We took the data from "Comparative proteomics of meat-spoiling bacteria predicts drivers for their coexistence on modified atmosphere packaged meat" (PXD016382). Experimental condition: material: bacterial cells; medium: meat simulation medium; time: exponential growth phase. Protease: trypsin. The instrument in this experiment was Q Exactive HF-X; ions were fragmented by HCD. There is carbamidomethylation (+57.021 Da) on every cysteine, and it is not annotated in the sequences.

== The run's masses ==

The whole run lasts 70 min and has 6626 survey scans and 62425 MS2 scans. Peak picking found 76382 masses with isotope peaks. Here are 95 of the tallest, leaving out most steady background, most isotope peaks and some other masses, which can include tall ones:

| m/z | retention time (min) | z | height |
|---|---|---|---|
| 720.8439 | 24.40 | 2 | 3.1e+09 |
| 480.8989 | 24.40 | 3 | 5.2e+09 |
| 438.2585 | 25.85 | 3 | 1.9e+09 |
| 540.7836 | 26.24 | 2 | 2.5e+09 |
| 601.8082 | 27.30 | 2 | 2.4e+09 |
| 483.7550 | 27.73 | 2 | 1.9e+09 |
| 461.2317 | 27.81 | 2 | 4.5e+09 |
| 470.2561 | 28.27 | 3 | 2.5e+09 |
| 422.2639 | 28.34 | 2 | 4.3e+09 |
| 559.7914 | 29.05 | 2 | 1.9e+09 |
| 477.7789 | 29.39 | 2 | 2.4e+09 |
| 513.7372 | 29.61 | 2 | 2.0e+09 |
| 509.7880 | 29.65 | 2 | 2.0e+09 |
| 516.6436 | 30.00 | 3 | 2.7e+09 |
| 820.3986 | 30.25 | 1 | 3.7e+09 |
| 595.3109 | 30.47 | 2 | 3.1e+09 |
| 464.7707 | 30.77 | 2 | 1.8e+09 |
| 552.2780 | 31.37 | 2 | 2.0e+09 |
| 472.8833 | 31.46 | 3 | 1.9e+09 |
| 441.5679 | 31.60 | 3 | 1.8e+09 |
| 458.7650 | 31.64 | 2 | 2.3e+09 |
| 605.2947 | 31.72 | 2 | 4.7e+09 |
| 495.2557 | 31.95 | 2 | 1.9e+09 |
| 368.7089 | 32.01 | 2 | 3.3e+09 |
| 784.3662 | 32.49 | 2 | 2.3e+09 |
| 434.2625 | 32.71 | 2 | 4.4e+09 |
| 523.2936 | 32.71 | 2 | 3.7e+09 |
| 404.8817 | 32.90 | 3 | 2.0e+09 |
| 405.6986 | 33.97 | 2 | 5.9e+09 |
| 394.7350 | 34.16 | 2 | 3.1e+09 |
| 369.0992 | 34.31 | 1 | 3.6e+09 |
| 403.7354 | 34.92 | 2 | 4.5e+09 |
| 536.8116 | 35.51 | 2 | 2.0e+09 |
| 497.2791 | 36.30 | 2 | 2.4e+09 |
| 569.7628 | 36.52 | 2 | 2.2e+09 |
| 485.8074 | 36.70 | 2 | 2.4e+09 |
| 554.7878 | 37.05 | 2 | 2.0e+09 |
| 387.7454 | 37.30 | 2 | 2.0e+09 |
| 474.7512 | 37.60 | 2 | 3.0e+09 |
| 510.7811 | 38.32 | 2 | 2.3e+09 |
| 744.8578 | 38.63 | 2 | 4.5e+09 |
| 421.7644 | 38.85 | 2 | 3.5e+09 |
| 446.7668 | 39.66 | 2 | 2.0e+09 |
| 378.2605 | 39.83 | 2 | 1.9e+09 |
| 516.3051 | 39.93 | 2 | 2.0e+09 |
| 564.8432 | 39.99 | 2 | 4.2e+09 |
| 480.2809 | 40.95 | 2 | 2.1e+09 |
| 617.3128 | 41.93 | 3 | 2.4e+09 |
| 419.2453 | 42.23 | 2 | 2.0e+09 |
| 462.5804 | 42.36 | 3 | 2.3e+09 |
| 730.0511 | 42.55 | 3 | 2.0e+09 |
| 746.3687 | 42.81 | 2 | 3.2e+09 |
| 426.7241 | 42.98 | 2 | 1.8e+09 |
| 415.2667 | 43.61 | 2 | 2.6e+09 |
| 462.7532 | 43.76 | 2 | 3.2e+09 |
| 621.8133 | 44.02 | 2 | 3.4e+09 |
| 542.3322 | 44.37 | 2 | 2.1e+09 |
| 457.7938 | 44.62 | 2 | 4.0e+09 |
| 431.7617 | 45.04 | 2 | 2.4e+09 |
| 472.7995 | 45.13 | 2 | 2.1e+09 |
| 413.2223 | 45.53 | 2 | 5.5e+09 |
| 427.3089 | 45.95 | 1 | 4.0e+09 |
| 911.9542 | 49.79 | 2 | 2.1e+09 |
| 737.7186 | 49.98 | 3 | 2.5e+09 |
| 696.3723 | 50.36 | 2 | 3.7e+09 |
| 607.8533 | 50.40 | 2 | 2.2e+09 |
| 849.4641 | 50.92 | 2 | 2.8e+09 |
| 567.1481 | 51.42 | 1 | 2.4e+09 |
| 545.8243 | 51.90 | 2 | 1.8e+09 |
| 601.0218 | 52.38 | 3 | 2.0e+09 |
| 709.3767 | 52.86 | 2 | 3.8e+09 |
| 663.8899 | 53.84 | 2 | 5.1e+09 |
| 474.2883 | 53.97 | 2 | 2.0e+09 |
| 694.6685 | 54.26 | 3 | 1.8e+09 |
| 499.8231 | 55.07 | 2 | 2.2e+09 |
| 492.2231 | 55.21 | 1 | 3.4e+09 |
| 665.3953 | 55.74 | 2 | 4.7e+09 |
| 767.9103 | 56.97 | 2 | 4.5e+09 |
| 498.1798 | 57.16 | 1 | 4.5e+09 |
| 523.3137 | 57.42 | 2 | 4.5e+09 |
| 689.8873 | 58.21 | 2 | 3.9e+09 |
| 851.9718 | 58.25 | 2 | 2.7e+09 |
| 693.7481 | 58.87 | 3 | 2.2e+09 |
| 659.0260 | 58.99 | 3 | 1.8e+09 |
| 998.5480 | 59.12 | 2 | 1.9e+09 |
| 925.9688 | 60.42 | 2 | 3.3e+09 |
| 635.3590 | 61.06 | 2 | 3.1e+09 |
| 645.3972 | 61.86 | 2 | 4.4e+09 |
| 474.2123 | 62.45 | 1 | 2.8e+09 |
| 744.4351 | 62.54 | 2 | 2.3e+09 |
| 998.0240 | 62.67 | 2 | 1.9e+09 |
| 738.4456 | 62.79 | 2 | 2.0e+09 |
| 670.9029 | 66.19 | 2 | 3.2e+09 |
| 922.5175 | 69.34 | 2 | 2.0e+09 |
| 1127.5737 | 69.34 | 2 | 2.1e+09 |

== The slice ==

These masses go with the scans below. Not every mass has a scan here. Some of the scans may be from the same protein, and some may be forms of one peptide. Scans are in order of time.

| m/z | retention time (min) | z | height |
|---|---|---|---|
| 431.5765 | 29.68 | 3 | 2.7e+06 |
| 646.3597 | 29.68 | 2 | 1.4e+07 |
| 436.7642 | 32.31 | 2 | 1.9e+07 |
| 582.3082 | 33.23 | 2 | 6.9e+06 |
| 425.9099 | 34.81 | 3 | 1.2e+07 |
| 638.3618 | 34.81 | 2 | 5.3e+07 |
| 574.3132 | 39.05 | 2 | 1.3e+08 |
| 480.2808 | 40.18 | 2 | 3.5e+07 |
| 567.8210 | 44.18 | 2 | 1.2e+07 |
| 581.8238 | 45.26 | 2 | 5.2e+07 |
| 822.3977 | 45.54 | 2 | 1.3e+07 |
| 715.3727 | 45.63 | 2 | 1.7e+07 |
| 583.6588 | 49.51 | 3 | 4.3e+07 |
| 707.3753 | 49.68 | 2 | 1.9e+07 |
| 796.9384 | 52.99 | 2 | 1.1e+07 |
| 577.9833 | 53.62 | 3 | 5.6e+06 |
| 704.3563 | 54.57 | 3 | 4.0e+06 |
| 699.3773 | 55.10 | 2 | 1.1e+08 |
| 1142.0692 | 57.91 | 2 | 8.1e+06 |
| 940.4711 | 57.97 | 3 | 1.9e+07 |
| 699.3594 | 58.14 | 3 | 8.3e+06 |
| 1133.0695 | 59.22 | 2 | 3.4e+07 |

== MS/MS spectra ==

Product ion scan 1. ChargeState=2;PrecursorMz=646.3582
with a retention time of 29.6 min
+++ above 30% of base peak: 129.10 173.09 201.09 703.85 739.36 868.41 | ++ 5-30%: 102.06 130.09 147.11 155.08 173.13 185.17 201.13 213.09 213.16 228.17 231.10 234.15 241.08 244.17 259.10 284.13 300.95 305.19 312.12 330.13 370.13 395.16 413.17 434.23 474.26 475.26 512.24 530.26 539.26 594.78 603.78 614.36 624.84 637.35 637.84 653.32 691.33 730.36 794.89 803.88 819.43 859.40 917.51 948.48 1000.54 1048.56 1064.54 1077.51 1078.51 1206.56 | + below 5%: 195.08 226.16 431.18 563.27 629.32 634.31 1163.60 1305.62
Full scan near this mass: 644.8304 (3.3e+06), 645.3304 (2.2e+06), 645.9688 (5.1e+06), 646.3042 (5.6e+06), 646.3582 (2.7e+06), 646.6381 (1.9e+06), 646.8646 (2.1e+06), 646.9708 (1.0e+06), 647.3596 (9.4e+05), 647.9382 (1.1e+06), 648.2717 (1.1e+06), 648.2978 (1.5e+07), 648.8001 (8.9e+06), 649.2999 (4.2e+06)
Assigned peaks: 147.11 is y1 +K | 244.17 is y2 +P | 475.26 is y5 +SGS | 917.51 is y9 | 1064.54 is y10 +M(ox) | 1163.60 is y11 +V | 228.17 is b2 +KV | 1048.56 is b10 | 129.10 is y1-H2O | 130.09 is y1-NH3 | 226.16 is y2-H2O | 1000.54 is y10-CH4SO | 614.36 is precursor-CH4SO++ | 637.35 is precursor-H2O++ | 637.84 is precursor-NH3++ | 102.06 is imm. E
Top hit: KVM(ox)TELVSGSPK 90%
Protein: Universal stress protein (RAK27_15665, A0AAW9JWV2)
Further peaks fit a co-eluting peptide: AEEEATVEEEKGAEEASK (3+, m/z 645.97): 201.09 is b2 | 234.15 is y2 | 305.19 is y3 | 330.13 is b3 | 434.23 is y4 | 563.27 is y5 | 691.33 is y7 | 819.43 is y8 | 948.48 is y9 | 1077.51 is y10 | 1206.56 is y11

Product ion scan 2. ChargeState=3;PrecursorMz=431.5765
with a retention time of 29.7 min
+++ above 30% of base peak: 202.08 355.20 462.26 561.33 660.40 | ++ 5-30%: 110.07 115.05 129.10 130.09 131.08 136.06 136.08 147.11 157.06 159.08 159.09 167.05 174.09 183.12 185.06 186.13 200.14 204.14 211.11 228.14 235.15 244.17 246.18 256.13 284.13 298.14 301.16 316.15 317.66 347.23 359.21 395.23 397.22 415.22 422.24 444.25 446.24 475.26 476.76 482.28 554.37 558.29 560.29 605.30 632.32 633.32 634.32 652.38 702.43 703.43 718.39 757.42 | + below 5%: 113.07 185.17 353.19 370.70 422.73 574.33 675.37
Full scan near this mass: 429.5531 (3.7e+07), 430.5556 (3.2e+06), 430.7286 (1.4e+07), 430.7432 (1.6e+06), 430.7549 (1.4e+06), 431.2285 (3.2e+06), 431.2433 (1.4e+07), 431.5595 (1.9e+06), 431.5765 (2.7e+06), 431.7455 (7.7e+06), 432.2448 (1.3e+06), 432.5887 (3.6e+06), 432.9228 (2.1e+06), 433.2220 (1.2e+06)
Assigned peaks: 147.11 is y1 +K | 244.17 is y2 +P | 475.26 is y5 +SGS | 574.33 is y6 +V | 605.30 is b5 | 718.39 is b6 +L | 129.10 is y1-H2O | 130.09 is y1-NH3
Top hit: KVM(ox)TELVSGSPK as its M+1 isotope 75%
Protein: Universal stress protein (RAK27_15665, A0AAW9JWV2), if the peptide is right

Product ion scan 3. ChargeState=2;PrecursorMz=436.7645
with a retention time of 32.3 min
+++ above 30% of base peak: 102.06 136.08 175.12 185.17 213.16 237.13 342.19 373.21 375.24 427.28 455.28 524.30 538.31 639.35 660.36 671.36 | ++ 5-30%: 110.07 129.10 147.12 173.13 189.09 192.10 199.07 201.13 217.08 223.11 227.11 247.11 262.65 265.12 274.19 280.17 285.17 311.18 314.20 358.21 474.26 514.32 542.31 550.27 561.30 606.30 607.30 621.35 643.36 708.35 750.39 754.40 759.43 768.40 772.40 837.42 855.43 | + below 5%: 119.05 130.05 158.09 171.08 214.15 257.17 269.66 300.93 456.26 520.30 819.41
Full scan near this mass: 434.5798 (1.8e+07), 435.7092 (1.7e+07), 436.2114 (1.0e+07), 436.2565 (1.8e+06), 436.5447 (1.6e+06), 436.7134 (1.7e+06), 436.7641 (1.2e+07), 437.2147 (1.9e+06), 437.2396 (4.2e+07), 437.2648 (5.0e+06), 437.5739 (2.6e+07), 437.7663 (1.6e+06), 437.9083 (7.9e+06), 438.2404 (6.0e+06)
Assigned peaks: 147.12 is y1 +K | 373.21 is y3 +PE | 474.26 is y4 +T | 561.30 is y5 +S | 660.36 is y6 +V | 759.43 is y7 +V | 213.16 is b2 +LV | 129.10 is y1-H2O | 185.17 is a2 | 102.06 is imm. E
Top hit: LVVSTPEK 99%
Protein: L-serine deaminase (sdaAB, A0AAW9K6S1)
Further peaks fit a co-eluting peptide: RGAGISETYTVR (3+, m/z 437.24): 175.12 is y1 | 274.19 is y2 | 285.17 is b3 | 342.19 is b4 | 375.24 is y3 | 455.28 is b5 | 538.31 is y4 | 542.31 is b6 | 639.35 is y5 | 671.36 is b7 | 768.40 is y6 | 772.40 is b8 | 855.43 is y7

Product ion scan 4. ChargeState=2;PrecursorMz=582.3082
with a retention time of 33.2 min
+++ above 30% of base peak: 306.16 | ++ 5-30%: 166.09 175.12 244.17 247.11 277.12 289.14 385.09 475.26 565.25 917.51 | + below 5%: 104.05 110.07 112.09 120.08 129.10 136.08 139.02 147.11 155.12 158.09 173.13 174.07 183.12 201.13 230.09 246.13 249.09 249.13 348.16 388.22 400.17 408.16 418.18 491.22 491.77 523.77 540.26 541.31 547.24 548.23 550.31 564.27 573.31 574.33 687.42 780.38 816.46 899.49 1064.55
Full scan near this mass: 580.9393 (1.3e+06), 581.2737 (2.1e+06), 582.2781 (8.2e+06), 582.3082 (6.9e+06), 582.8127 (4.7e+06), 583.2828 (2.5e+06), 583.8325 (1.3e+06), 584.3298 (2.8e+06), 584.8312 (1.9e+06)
Compared with scan 1, this peptide measures about 128.10 Da lighter. The peaks in common include that scan's y1, y2, y5, y9 and y10.
Assigned peaks: 147.11 is y1 +K | 244.17 is y2 +P | 388.22 is y4 +GS | 475.26 is y5 +S | 574.33 is y6 +V | 687.42 is y7 +L | 816.46 is y8 +E | 917.51 is y9 +T | 1064.55 is y10 +M(ox) | 247.11 is b2 +VM(ox) | 348.16 is b3 +T | 129.10 is y1-H2O | 899.49 is y9-H2O | 523.77 is y10-H2O++ | 183.12 is b2-CH4SO | 550.31 is precursor-CH4SO++ | 573.31 is precursor-H2O++ | 104.05 is imm. M
Top hit: VM(ox)TELVSGSPK 99%
Protein: Universal stress protein (RAK27_15665, A0AAW9JWV2)

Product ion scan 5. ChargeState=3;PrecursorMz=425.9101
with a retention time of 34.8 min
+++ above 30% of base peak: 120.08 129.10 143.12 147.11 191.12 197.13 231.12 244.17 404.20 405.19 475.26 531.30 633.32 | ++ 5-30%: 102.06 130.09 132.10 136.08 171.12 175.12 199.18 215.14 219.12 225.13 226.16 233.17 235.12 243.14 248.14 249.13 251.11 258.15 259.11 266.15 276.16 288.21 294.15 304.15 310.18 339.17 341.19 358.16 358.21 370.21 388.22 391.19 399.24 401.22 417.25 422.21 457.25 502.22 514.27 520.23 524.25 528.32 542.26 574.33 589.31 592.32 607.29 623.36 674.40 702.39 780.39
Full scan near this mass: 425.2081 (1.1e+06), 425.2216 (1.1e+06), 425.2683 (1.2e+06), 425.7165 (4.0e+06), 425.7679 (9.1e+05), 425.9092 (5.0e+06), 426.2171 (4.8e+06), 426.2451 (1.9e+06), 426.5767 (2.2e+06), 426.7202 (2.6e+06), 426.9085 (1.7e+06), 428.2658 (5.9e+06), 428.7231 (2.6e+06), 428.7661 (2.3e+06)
Relative to scan 1, the neutral mass is about 15.99 Da lighter. Shared peaks include scan 1's y1, y2 and y5.
Assigned peaks: 147.11 is y1 +K | 244.17 is y2 +P | 388.22 is y4 +GS | 475.26 is y5 +S | 574.33 is y6 +V | 589.31 is b5 | 702.39 is b6 +L | 129.10 is y1-H2O | 130.09 is y1-NH3 | 226.16 is y2-H2O | 370.21 is y4-H2O | 457.25 is y5-H2O | 674.40 is a6 | 102.06 is imm. E
Top hit: KVMTELVSGSPK 99%
Protein: Universal stress protein (RAK27_15665, A0AAW9JWV2)

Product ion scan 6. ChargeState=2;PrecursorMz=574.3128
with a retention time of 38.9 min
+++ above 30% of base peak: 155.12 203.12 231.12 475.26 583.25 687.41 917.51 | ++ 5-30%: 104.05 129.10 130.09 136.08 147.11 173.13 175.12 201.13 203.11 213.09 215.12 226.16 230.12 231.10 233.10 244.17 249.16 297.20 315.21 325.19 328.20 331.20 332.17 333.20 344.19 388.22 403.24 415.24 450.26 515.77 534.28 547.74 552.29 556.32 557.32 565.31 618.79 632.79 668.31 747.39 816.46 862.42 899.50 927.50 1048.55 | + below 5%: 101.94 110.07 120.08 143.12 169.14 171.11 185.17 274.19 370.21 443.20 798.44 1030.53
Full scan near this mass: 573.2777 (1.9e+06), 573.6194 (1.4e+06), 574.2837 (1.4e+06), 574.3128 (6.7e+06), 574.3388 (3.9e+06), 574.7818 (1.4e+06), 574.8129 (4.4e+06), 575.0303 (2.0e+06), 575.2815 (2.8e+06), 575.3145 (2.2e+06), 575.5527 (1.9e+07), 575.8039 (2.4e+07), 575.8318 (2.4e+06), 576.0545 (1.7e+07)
Compared with scan 4, this peptide measures about 15.99 Da lighter. Shared peaks include scan 4's y1, y2, y4, y5, y7, y8 and y9. Shifted by that mass: scan 4's b2 to 231.12, b3 to 332.17, y10 to 1048.55.
Assigned peaks: 147.11 is y1 +K | 244.17 is y2 +P | 331.20 is y3 +S | 388.22 is y4 +G | 475.26 is y5 +S | 687.41 is y7 +LV | 816.46 is y8 +E | 917.51 is y9 +T | 1048.55 is y10 +M | 231.12 is b2 +VM | 332.17 is b3 +T | 129.10 is y1-H2O | 130.09 is y1-NH3 | 226.16 is y2-H2O | 370.21 is y4-H2O | 798.44 is y8-H2O | 899.50 is y9-H2O | 450.26 is y9-H2O++ | 515.77 is y10-H2O++ | 203.12 is a2 | 565.31 is precursor-H2O++ | 203.11 is int. TE-CO | 213.09 is int. TE-H2O | 231.10 is int. TE | 233.10 is int. MT | 344.19 is int. TEL | 104.05 is imm. M
Top hit: VMTELVSGSPK 99%
Protein: Universal stress protein (RAK27_15665, A0AAW9JWV2)

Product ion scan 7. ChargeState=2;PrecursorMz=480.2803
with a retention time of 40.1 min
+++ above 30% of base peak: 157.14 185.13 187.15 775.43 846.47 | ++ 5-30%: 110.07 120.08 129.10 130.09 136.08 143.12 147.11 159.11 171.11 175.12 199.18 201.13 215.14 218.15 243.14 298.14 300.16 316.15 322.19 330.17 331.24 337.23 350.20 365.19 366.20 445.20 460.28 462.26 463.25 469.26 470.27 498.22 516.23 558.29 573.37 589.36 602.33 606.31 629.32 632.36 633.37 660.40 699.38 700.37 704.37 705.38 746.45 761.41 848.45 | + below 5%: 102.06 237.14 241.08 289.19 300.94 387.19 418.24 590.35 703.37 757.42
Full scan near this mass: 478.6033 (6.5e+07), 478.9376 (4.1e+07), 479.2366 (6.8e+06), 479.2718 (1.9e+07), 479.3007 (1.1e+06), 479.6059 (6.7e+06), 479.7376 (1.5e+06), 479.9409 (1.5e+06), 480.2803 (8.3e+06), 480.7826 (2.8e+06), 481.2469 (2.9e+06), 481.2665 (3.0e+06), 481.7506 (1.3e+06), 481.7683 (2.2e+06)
Assigned peaks: 147.11 is y1 +K | 218.15 is y2 +A | 331.24 is y3 +I | 460.28 is y4 +E | 573.37 is y5 +I | 660.40 is y6 +S | 775.43 is y7 +D | 846.47 is y8 +A | 185.13 is b2 +LA | 300.16 is b3 +D | 387.19 is b4 +S | 629.32 is b6 +IE | 129.10 is y1-H2O | 130.09 is y1-NH3 | 201.13 is y2-NH3 | 322.19 is y6-NH3++ | 757.42 is y7-H2O | 157.14 is a2 | 215.14 is int. IE-CO | 243.14 is int. IE | 298.14 is int. DSI-H2O | 316.15 is int. DSI | 330.17 is int. SIE | 445.20 is int. DSIE | 102.06 is imm. E
Top hit: LADSIEIAK 99%
Protein: L-serine deaminase (sdaAB, A0AAW9K6S1)

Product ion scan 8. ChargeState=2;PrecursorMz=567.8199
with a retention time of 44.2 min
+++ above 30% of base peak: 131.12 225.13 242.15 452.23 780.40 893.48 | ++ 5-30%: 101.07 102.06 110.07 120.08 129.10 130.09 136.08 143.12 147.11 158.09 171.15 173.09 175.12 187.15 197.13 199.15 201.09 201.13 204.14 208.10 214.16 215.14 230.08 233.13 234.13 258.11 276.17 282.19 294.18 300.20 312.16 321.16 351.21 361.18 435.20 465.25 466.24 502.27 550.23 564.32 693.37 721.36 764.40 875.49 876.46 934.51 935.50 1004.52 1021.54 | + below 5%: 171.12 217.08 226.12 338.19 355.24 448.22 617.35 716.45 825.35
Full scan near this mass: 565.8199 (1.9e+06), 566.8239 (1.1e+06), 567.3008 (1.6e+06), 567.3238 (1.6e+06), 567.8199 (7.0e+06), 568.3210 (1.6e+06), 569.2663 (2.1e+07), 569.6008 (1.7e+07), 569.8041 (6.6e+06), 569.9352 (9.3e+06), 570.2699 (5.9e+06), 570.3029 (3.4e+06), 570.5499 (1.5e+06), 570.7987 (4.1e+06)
Assigned peaks: 147.11 is y1 +K | 294.18 is y2 +F | 351.21 is y3 +G | 465.25 is y4 +N | 564.32 is y5 +V | 693.37 is y6 +E | 780.40 is y7 +S | 893.48 is y8 +I | 1021.54 is y9 +Q | 242.15 is b2 +IQ | 355.24 is b3 +I | 129.10 is y1-H2O | 130.09 is y1-NH3 | 448.22 is y4-NH3 | 876.46 is y8-NH3 | 1004.52 is y9-NH3 | 502.27 is y9-H2O++ | 225.13 is b2-NH3 | 214.16 is a2 | 201.13 is int. IS | 217.08 is int. SE | 101.07 is imm. Q | 102.06 is imm. E | 120.08 is imm. F
Top hit: IQISEVNGFK 99%
Protein: L-serine deaminase (sdaAB, A0AAW9K6S1)

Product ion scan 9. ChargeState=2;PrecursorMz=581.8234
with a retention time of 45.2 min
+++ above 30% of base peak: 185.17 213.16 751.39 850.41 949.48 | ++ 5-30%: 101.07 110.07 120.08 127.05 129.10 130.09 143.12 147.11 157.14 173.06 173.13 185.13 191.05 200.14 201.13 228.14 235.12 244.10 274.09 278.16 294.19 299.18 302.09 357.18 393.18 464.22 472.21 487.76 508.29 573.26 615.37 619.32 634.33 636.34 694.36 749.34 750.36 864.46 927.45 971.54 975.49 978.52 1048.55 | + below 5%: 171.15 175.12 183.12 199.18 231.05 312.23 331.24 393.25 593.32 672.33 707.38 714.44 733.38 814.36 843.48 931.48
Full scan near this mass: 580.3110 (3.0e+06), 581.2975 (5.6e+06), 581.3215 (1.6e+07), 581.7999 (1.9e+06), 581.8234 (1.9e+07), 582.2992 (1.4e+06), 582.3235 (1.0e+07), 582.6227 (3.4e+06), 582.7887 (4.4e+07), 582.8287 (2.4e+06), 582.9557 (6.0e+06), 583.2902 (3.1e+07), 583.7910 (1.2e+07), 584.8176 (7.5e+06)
Assigned peaks: 175.12 is y1 +R | 593.32 is y5 | 694.36 is y6 +T | 751.39 is y7 +G | 864.46 is y8 +I | 978.52 is y9 +N | 185.13 is b2 +AI | 299.18 is b3 +N | 733.38 is y7-H2O | 157.14 is a2
Top hit: AINIGTMTVSR 99%
Protein: L-serine deaminase (sdaAB, A0AAW9K6S1)

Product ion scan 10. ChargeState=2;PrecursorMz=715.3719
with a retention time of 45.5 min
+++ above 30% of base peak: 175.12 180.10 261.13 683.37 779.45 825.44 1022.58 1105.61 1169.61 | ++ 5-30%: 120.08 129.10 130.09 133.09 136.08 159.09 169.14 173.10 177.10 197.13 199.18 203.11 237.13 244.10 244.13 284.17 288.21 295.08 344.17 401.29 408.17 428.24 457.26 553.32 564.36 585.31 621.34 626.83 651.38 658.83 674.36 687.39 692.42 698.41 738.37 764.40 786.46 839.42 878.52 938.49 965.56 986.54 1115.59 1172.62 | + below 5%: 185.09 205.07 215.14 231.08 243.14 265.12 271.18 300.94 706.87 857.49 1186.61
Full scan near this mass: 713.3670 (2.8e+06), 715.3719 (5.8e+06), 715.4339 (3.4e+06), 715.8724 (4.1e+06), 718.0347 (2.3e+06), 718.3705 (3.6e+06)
Assigned peaks: 175.12 is y1 +R | 288.21 is y2 +I | 401.29 is y3 +I | 564.36 is y4 +Y | 692.42 is y5 +Q | 779.45 is y6 +S | 878.52 is y7 +V | 965.56 is y8 +S | 1022.58 is y9 +G | 658.83 is y11++ +MM(diox) | 408.17 is b3 +LMM(diox) | 271.18 is y2-NH3 | 244.13 is int. GSV | 136.08 is imm. Y
Top hit: LMM(diox)GSVSQYIIR 80%; else LM(diox)MGSVSQYIIR 10%
The site of the modification is ambiguous.
Protein: Universal stress protein (RAK27_15665, A0AAW9JWV2)

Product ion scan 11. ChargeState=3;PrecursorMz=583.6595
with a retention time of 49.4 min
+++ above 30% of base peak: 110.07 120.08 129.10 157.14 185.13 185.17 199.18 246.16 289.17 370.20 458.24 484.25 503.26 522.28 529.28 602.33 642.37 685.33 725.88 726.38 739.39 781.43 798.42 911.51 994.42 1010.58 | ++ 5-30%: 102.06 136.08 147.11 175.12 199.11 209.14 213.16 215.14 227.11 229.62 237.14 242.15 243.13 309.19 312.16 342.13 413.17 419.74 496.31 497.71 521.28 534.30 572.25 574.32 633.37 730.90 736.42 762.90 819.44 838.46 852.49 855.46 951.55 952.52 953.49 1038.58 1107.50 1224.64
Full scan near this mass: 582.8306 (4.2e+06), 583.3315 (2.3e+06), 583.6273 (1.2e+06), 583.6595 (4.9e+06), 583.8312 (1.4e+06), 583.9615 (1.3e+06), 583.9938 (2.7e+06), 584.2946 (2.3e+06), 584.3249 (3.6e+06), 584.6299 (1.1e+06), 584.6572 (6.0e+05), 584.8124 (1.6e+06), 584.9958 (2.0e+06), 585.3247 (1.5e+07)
Assigned peaks: 175.12 is y1 +R | 289.17 is y2 +N | 503.26 is y4 +VD | 602.33 is y5 +V | 739.39 is y6 +H | 370.20 is y6++ | 838.46 is y7 +V | 419.74 is y7++ | 951.55 is y8 +I | 572.25 is b5 | 685.33 is b6 +L | 798.42 is b7 +L | 911.51 is b8 +I | 1010.58 is b9 +V | 574.32 is b10++ +H | 730.90 is b13++ +VVD | 110.07 is imm. H
Top hit: RNDADLLIVHVVDNR 99%
Protein: Universal stress protein (RAK27_15665, A0AAW9JWV2)
Further peaks fit a co-eluting peptide: LAIPEDASVLNEHLAR (3+, m/z 583.32): 185.13 is b2 | 246.16 is y2 | 496.31 is y4 | 852.49 is y7 | 1038.58 is y9 | 1224.64 is y11

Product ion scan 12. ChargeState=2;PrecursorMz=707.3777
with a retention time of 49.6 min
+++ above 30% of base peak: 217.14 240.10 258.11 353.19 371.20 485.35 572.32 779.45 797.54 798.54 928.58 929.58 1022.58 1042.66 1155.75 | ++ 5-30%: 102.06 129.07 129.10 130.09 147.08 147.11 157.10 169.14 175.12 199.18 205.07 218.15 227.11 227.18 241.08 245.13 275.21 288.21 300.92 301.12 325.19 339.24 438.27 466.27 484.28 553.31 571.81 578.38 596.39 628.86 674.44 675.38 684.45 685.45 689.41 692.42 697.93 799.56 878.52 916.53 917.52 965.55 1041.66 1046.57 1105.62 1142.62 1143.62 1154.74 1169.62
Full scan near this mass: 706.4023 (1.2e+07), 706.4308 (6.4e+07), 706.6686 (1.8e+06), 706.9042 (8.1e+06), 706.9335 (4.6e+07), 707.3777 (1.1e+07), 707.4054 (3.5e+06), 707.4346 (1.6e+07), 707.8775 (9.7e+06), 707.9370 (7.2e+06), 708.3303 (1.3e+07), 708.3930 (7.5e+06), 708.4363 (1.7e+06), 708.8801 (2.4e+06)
Assigned peaks: 175.12 is y1 +R | 288.21 is y2 +I | 692.42 is y5 +QYI | 779.45 is y6 +S | 878.52 is y7 +V | 965.55 is y8 +S | 1022.58 is y9 +G | 1169.62 is y10 +M(ox) | 245.13 is b2 +LM | 217.14 is a2 | 675.38 is precursor-CH4SO++
Top hit: LMM(ox)GSVSQYIIR 99%
Protein: Universal stress protein (RAK27_15665, A0AAW9JWV2)

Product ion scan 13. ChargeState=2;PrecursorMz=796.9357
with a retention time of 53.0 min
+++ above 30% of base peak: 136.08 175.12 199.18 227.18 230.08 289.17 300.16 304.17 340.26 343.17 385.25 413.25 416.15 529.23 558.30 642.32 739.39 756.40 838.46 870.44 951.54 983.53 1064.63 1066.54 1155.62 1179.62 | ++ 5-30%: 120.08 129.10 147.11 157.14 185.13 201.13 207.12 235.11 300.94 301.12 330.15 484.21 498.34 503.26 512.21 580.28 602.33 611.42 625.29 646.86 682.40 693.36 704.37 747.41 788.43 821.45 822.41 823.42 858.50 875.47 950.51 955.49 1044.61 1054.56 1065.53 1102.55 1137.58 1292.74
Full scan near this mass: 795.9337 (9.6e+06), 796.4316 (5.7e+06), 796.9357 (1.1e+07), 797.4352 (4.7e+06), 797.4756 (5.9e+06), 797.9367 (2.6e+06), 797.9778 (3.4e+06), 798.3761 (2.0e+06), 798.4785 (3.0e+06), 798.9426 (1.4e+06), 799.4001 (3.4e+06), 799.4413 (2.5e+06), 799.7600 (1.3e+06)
Relative to scan 11, the neutral mass is about 156.10 Da lighter. Shared peaks include that scan's y1, y2, y4, y5, y6, y7 and y8. Moved by the same mass: that scan's b5 to 416.15 (b4 here), b6 to 529.23 (b5 here), b7 to 642.32 (b6 here).
Assigned peaks: 175.12 is y1 +R | 289.17 is y2 +N | 503.26 is y4 +VD | 602.33 is y5 +V | 739.39 is y6 +H | 838.46 is y7 +V | 951.54 is y8 +I | 1064.63 is y9 +L | 1292.74 is y11 +DL | 682.40 is y12++ +A | 230.08 is b2 +ND | 301.12 is b3 +A | 416.15 is b4 +D | 529.23 is b5 +L | 642.32 is b6 +L | 821.45 is y7-NH3 | 512.21 is b5-NH3 | 625.29 is b6-NH3 | 788.43 is precursor-NH3++ | 300.16 is int. ADL | 340.26 is int. LLI | 413.25 is int. ADLL
Top hit: NDADLLIVHVVDNR 99%
Protein: Universal stress protein (RAK27_15665, A0AAW9JWV2)

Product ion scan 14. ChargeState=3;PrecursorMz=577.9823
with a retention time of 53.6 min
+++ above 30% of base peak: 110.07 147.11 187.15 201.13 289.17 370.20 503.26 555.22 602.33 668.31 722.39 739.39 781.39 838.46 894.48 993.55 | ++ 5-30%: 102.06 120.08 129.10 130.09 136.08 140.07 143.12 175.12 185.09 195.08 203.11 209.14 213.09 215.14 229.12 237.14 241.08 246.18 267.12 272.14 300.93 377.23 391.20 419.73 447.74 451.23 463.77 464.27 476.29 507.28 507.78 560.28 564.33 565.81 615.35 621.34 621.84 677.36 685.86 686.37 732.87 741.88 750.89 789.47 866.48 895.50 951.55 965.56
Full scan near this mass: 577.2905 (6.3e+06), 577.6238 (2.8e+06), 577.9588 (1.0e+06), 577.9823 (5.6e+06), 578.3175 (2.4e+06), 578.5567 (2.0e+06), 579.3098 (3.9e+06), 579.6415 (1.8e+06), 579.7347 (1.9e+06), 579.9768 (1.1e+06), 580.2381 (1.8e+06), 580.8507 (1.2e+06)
Relative to scan 11, this peptide measures about 17.03 Da lighter. The peaks in common include that scan's y2, y4, y5, y6, y6++, y7, y7++ and y8. Shifted by that mass: scan 11's b5 to 555.22, b6 to 668.31, b7 to 781.39, b8 to 894.48, b9 to 993.55.
Assigned peaks: 175.12 is y1 +R | 289.17 is y2 +N | 503.26 is y4 +VD | 602.33 is y5 +V | 739.39 is y6 +H | 370.20 is y6++ | 838.46 is y7 +V | 419.73 is y7++ | 951.55 is y8 +I | 555.22 is b5 | 668.31 is b6 +L | 781.39 is b7 +L | 391.20 is b7++ | 894.48 is b8 +I | 447.74 is b8++ | 993.55 is b9 +V | 565.81 is b10++ +H | 615.35 is b11++ +V | 722.39 is b13++ +VD | 272.14 is y2-NH3 | 866.48 is a8 | 965.56 is a9 | 201.13 is int. DL-CO | 209.14 is int. VH-CO | 229.12 is int. DL | 237.14 is int. VH | 451.23 is int. HVVD | 110.07 is imm. H
Top hit: RN(-nh3)DADLLIVHVVDNR 70%
Protein: Universal stress protein (RAK27_15665, A0AAW9JWV2), if the peptide is right

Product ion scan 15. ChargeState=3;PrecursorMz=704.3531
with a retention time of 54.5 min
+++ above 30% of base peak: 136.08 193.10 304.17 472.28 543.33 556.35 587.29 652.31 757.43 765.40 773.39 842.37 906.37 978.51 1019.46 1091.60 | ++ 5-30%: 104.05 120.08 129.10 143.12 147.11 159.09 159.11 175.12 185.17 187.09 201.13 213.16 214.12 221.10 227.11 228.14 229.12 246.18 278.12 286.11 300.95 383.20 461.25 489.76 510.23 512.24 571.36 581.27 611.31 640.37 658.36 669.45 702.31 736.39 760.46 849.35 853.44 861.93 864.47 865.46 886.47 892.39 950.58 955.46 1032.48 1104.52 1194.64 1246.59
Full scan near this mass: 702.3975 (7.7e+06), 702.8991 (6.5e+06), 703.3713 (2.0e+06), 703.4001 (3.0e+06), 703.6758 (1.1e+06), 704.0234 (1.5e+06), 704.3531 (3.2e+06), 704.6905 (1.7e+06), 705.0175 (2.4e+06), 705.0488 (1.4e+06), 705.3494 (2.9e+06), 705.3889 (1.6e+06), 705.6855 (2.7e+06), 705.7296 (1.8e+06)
Assigned peaks: 175.12 is y1 +R | 304.17 is y2 +E | 587.29 is y5 +PAD | 702.31 is y6 +D | 849.35 is y7 +M(ox) | 906.37 is y8 +G | 1019.46 is y9 +L | 510.23 is y9++ | 1246.59 is y12 +GGL | 581.27 is b6 | 652.31 is b7 +A | 765.40 is b8 +L | 383.20 is b8++ | 864.47 is b9 +V | 461.25 is b10++ +G | 978.51 is b11 +G | 489.76 is b11++ | 1091.60 is b12 +L | 842.37 is y8-CH4SO | 955.46 is y9-CH4SO | 185.17 is int. LV-CO | 201.13 is int. DI-CO | 213.16 is int. LV | 214.12 is int. VGG | 228.14 is int. GGL | 229.12 is int. DI | 104.05 is imm. M
Top hit: GHGTDIALVGGLLGM(ox)DPADER as its M+1 isotope 99%
Protein: L-serine deaminase (sdaAB, A0AAW9K6S1)

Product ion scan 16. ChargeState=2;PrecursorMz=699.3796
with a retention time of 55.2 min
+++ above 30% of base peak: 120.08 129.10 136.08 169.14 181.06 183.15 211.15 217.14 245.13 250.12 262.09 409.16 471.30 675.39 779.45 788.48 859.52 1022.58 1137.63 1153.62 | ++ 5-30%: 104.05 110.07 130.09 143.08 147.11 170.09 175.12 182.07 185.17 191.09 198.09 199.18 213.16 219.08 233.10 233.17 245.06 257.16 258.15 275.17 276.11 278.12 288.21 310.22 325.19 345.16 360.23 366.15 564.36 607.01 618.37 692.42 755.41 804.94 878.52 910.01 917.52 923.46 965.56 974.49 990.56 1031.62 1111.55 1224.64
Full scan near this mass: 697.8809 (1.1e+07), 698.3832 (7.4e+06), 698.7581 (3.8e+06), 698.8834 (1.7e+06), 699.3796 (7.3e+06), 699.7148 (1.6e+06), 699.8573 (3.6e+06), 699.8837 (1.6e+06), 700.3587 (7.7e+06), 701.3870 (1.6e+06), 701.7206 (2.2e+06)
Compared with scan 12, the neutral mass is about 16.00 Da lighter. Shared peaks include scan 12's b2, y1, y2, y5, y6, y7, y8 and y9. Shifted by that mass: scan 12's y10 to 1153.62.
Assigned peaks: 175.12 is y1 +R | 288.21 is y2 +I | 564.36 is y4 +YI | 692.42 is y5 +Q | 779.45 is y6 +S | 878.52 is y7 +V | 965.56 is y8 +S | 1022.58 is y9 +G | 1153.62 is y10 +M | 245.13 is b2 +LM | 675.39 is y5-NH3 | 217.14 is a2 | 276.11 is int. MGS | 104.05 is imm. M | 136.08 is imm. Y
Top hit: LMMGSVSQYIIR 99%
Protein: Universal stress protein (RAK27_15665, A0AAW9JWV2)
Further peaks fit a co-eluting peptide: NM(ox)FMALGFPVQK (2+, m/z 699.86): 147.11 is y1 | 262.09 is b2 | 275.17 is y2 | 409.16 is b3 | 471.30 is y4 | 618.37 is y5 | 788.48 is y7 | 859.52 is y8 | 990.56 is y9 | 1137.63 is y10

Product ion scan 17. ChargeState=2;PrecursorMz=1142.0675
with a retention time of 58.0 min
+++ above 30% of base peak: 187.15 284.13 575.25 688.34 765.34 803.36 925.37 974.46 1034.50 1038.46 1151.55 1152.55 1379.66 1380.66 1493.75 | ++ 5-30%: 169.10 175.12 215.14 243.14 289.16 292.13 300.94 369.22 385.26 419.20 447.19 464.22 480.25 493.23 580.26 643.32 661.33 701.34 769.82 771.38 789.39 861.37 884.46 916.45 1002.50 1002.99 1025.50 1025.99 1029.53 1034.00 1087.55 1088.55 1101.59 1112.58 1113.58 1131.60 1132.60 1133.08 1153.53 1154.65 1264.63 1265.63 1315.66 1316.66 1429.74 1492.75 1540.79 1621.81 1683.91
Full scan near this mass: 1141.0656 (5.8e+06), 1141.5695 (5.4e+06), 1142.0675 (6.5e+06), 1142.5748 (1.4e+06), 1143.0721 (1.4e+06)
Assigned peaks: 175.12 is y1 +R | 289.16 is y2 +N | 493.23 is y4 +GM(ox) | 580.26 is y5 +S | 765.34 is y7 +GQ | 925.37 is y8 +C | 1038.46 is y9 +L | 1151.55 is y10 +I | 1264.63 is y11 +L | 1379.66 is y12 +D | 1492.75 is y13 +I | 1034.00 is y18++ | 215.14 is b2 +TL | 661.33 is b6 | 789.39 is b7 +Q | 701.34 is y7-CH4SO | 861.37 is y8-CH4SO | 974.46 is y9-CH4SO | 1087.55 is y10-CH4SO | 1315.66 is y12-CH4SO | 480.25 is b5-H2O | 643.32 is b6-H2O | 771.38 is b7-H2O | 884.46 is b8-H2O | 1112.58 is b10-H2O | 187.15 is a2 | 284.13 is int. PAD | 447.19 is int. PADY | 575.25 is int. PADYQ | 688.34 is int. PADYQI | 1034.50 is y18++ iso1 | 1088.55 is y10-CH4SO iso1 | 1152.55 is y10 iso1 | 1265.63 is y11 iso1 | 1316.66 is y12-CH4SO iso1 | 1380.66 is y12 iso1 | 1493.75 is y13 iso1
Top hit: TLPADYQIDLILCGQSGM(ox)NR as its M+2 isotope 99%
Protein: Universal stress protein (RAK27_15665, A0AAW9JWV2)

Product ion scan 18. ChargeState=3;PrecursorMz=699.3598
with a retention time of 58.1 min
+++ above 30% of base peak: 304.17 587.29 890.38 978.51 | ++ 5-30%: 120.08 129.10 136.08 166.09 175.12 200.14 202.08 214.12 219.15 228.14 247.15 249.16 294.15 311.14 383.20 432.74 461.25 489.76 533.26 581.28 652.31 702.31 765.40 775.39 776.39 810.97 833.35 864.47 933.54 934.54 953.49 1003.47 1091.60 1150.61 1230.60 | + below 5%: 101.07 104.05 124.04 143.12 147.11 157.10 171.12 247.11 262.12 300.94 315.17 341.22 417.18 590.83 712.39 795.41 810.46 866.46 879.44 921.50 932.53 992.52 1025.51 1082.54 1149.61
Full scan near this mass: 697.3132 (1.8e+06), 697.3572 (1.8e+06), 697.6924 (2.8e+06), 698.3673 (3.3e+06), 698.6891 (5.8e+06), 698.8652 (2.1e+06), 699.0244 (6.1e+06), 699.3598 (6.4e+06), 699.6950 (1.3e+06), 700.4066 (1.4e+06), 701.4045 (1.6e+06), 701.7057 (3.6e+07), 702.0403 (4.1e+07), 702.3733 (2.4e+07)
Assigned peaks: 175.12 is y1 +R | 304.17 is y2 +E | 587.29 is y5 +PAD | 294.15 is y5++ | 702.31 is y6 +D | 833.35 is y7 +M | 417.18 is y7++ | 890.38 is y8 +G | 1003.47 is y9 +L | 1230.60 is y12 +GGL | 581.28 is b6 | 652.31 is b7 +A | 765.40 is b8 +L | 383.20 is b8++ | 864.47 is b9 +V | 432.74 is b9++ | 921.50 is b10 +G | 461.25 is b10++ | 978.51 is b11 +G | 489.76 is b11++ | 1091.60 is b12 +L | 129.10 is int. VG-CO | 143.12 is int. GL-CO | 157.10 is int. VG | 171.12 is int. GL | 214.12 is int. VGG | 228.14 is int. GGL | 341.22 is int. ALVG | 104.05 is imm. M
Top hit: GHGTDIALVGGLLGMDPADER as its M+2 isotope 99%
Protein: L-serine deaminase (sdaAB, A0AAW9K6S1)

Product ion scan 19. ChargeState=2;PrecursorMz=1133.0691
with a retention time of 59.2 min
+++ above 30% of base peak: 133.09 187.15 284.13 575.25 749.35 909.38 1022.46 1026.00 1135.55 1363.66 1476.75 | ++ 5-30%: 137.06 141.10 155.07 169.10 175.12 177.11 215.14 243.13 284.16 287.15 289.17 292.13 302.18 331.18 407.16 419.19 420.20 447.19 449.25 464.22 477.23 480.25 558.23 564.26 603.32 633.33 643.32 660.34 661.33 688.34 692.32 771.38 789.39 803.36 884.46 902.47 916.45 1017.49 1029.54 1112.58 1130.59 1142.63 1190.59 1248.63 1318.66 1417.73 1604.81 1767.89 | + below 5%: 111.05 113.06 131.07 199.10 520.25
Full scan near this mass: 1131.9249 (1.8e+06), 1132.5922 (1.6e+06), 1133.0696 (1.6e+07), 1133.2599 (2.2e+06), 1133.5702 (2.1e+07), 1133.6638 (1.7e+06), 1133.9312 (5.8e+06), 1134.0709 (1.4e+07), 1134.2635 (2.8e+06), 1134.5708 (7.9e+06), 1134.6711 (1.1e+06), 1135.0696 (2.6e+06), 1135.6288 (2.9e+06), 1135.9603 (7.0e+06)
Assigned peaks: 175.12 is y1 +R | 289.17 is y2 +N | 420.20 is y3 +M | 477.23 is y4 +G | 564.26 is y5 +S | 692.32 is y6 +Q | 749.35 is y7 +G | 909.38 is y8 +C | 1022.46 is y9 +L | 1135.55 is y10 +I | 1248.63 is y11 +L | 1363.66 is y12 +D | 1476.75 is y13 +I | 1604.81 is y14 +Q | 1767.89 is y15 +Y | 1026.00 is y18++ +PAD | 215.14 is b2 +TL | 661.33 is b6 | 789.39 is b7 +Q | 902.47 is b8 +I | 1017.49 is b9 +D | 1130.59 is b10 +L | 480.25 is b5-H2O | 643.32 is b6-H2O | 771.38 is b7-H2O | 884.46 is b8-H2O | 1112.58 is b10-H2O | 187.15 is a2 | 633.33 is a6 | 141.10 is int. PA-CO | 169.10 is int. PA | 284.13 is int. PAD | 292.13 is int. YQ | 407.16 is int. DYQ | 447.19 is int. PADY | 520.25 is int. DYQI | 575.25 is int. PADYQ | 688.34 is int. PADYQI
Top hit: TLPADYQIDLILCGQSGMNR 99%
Protein: Universal stress protein (RAK27_15665, A0AAW9JWV2)

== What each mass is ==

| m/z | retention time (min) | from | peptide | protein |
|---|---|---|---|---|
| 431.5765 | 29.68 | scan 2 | KVM(ox)TELVSGSPK as its M+1 isotope (uncertain) | Universal stress protein (A0AAW9JWV2), if the peptide is right |
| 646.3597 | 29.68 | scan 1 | KVM(ox)TELVSGSPK | Universal stress protein (A0AAW9JWV2) |
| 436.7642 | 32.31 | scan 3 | LVVSTPEK | sdaAB |
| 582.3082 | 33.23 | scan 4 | VM(ox)TELVSGSPK | Universal stress protein (A0AAW9JWV2) |
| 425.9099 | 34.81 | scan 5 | KVMTELVSGSPK | Universal stress protein (A0AAW9JWV2) |
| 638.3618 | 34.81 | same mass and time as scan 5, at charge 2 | KVMTELVSGSPK | Universal stress protein (A0AAW9JWV2) |
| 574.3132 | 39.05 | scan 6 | VMTELVSGSPK | Universal stress protein (A0AAW9JWV2) |
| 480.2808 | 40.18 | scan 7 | LADSIEIAK | sdaAB |
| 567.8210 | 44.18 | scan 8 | IQISEVNGFK | sdaAB |
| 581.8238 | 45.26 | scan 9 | AINIGTMTVSR | sdaAB |
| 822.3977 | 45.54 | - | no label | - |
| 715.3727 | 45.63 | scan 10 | LMM(diox)GSVSQYIIR (site uncertain) | Universal stress protein (A0AAW9JWV2) |
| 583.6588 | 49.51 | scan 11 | RNDADLLIVHVVDNR | Universal stress protein (A0AAW9JWV2) |
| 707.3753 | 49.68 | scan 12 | LMM(ox)GSVSQYIIR | Universal stress protein (A0AAW9JWV2) |
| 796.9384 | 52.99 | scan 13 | NDADLLIVHVVDNR | Universal stress protein (A0AAW9JWV2) |
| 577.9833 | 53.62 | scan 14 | RN(-nh3)DADLLIVHVVDNR (uncertain) | Universal stress protein (A0AAW9JWV2), if the peptide is right |
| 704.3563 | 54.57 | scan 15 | GHGTDIALVGGLLGM(ox)DPADER as its M+1 isotope | sdaAB |
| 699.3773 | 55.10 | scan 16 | LMMGSVSQYIIR | Universal stress protein (A0AAW9JWV2) |
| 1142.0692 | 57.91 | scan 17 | TLPADYQIDLILCGQSGM(ox)NR as its M+2 isotope | Universal stress protein (A0AAW9JWV2) |
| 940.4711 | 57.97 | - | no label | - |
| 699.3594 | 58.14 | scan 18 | GHGTDIALVGGLLGMDPADER as its M+2 isotope | sdaAB |
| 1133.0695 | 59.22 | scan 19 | TLPADYQIDLILCGQSGMNR | Universal stress protein (A0AAW9JWV2) |

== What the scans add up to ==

- Scans 1, 4, 5, 6, 10, 11, 12, 13, 16, 17 and 19: 6 peptides of Universal stress protein (RAK27_15665, A0AAW9JWV2). These scans cover residues 34-48, 87-98, 104-123 and 127-138 of its 157 residues. Scans 2 and 14 may belong here too.
- Scans 3, 7, 8, 9, 15 and 18: 5 peptides of L-serine deaminase (sdaAB, A0AAW9K6S1). These scans cover residues 59-88, 111-118, 132-141 and 173-183 of its 221 residues.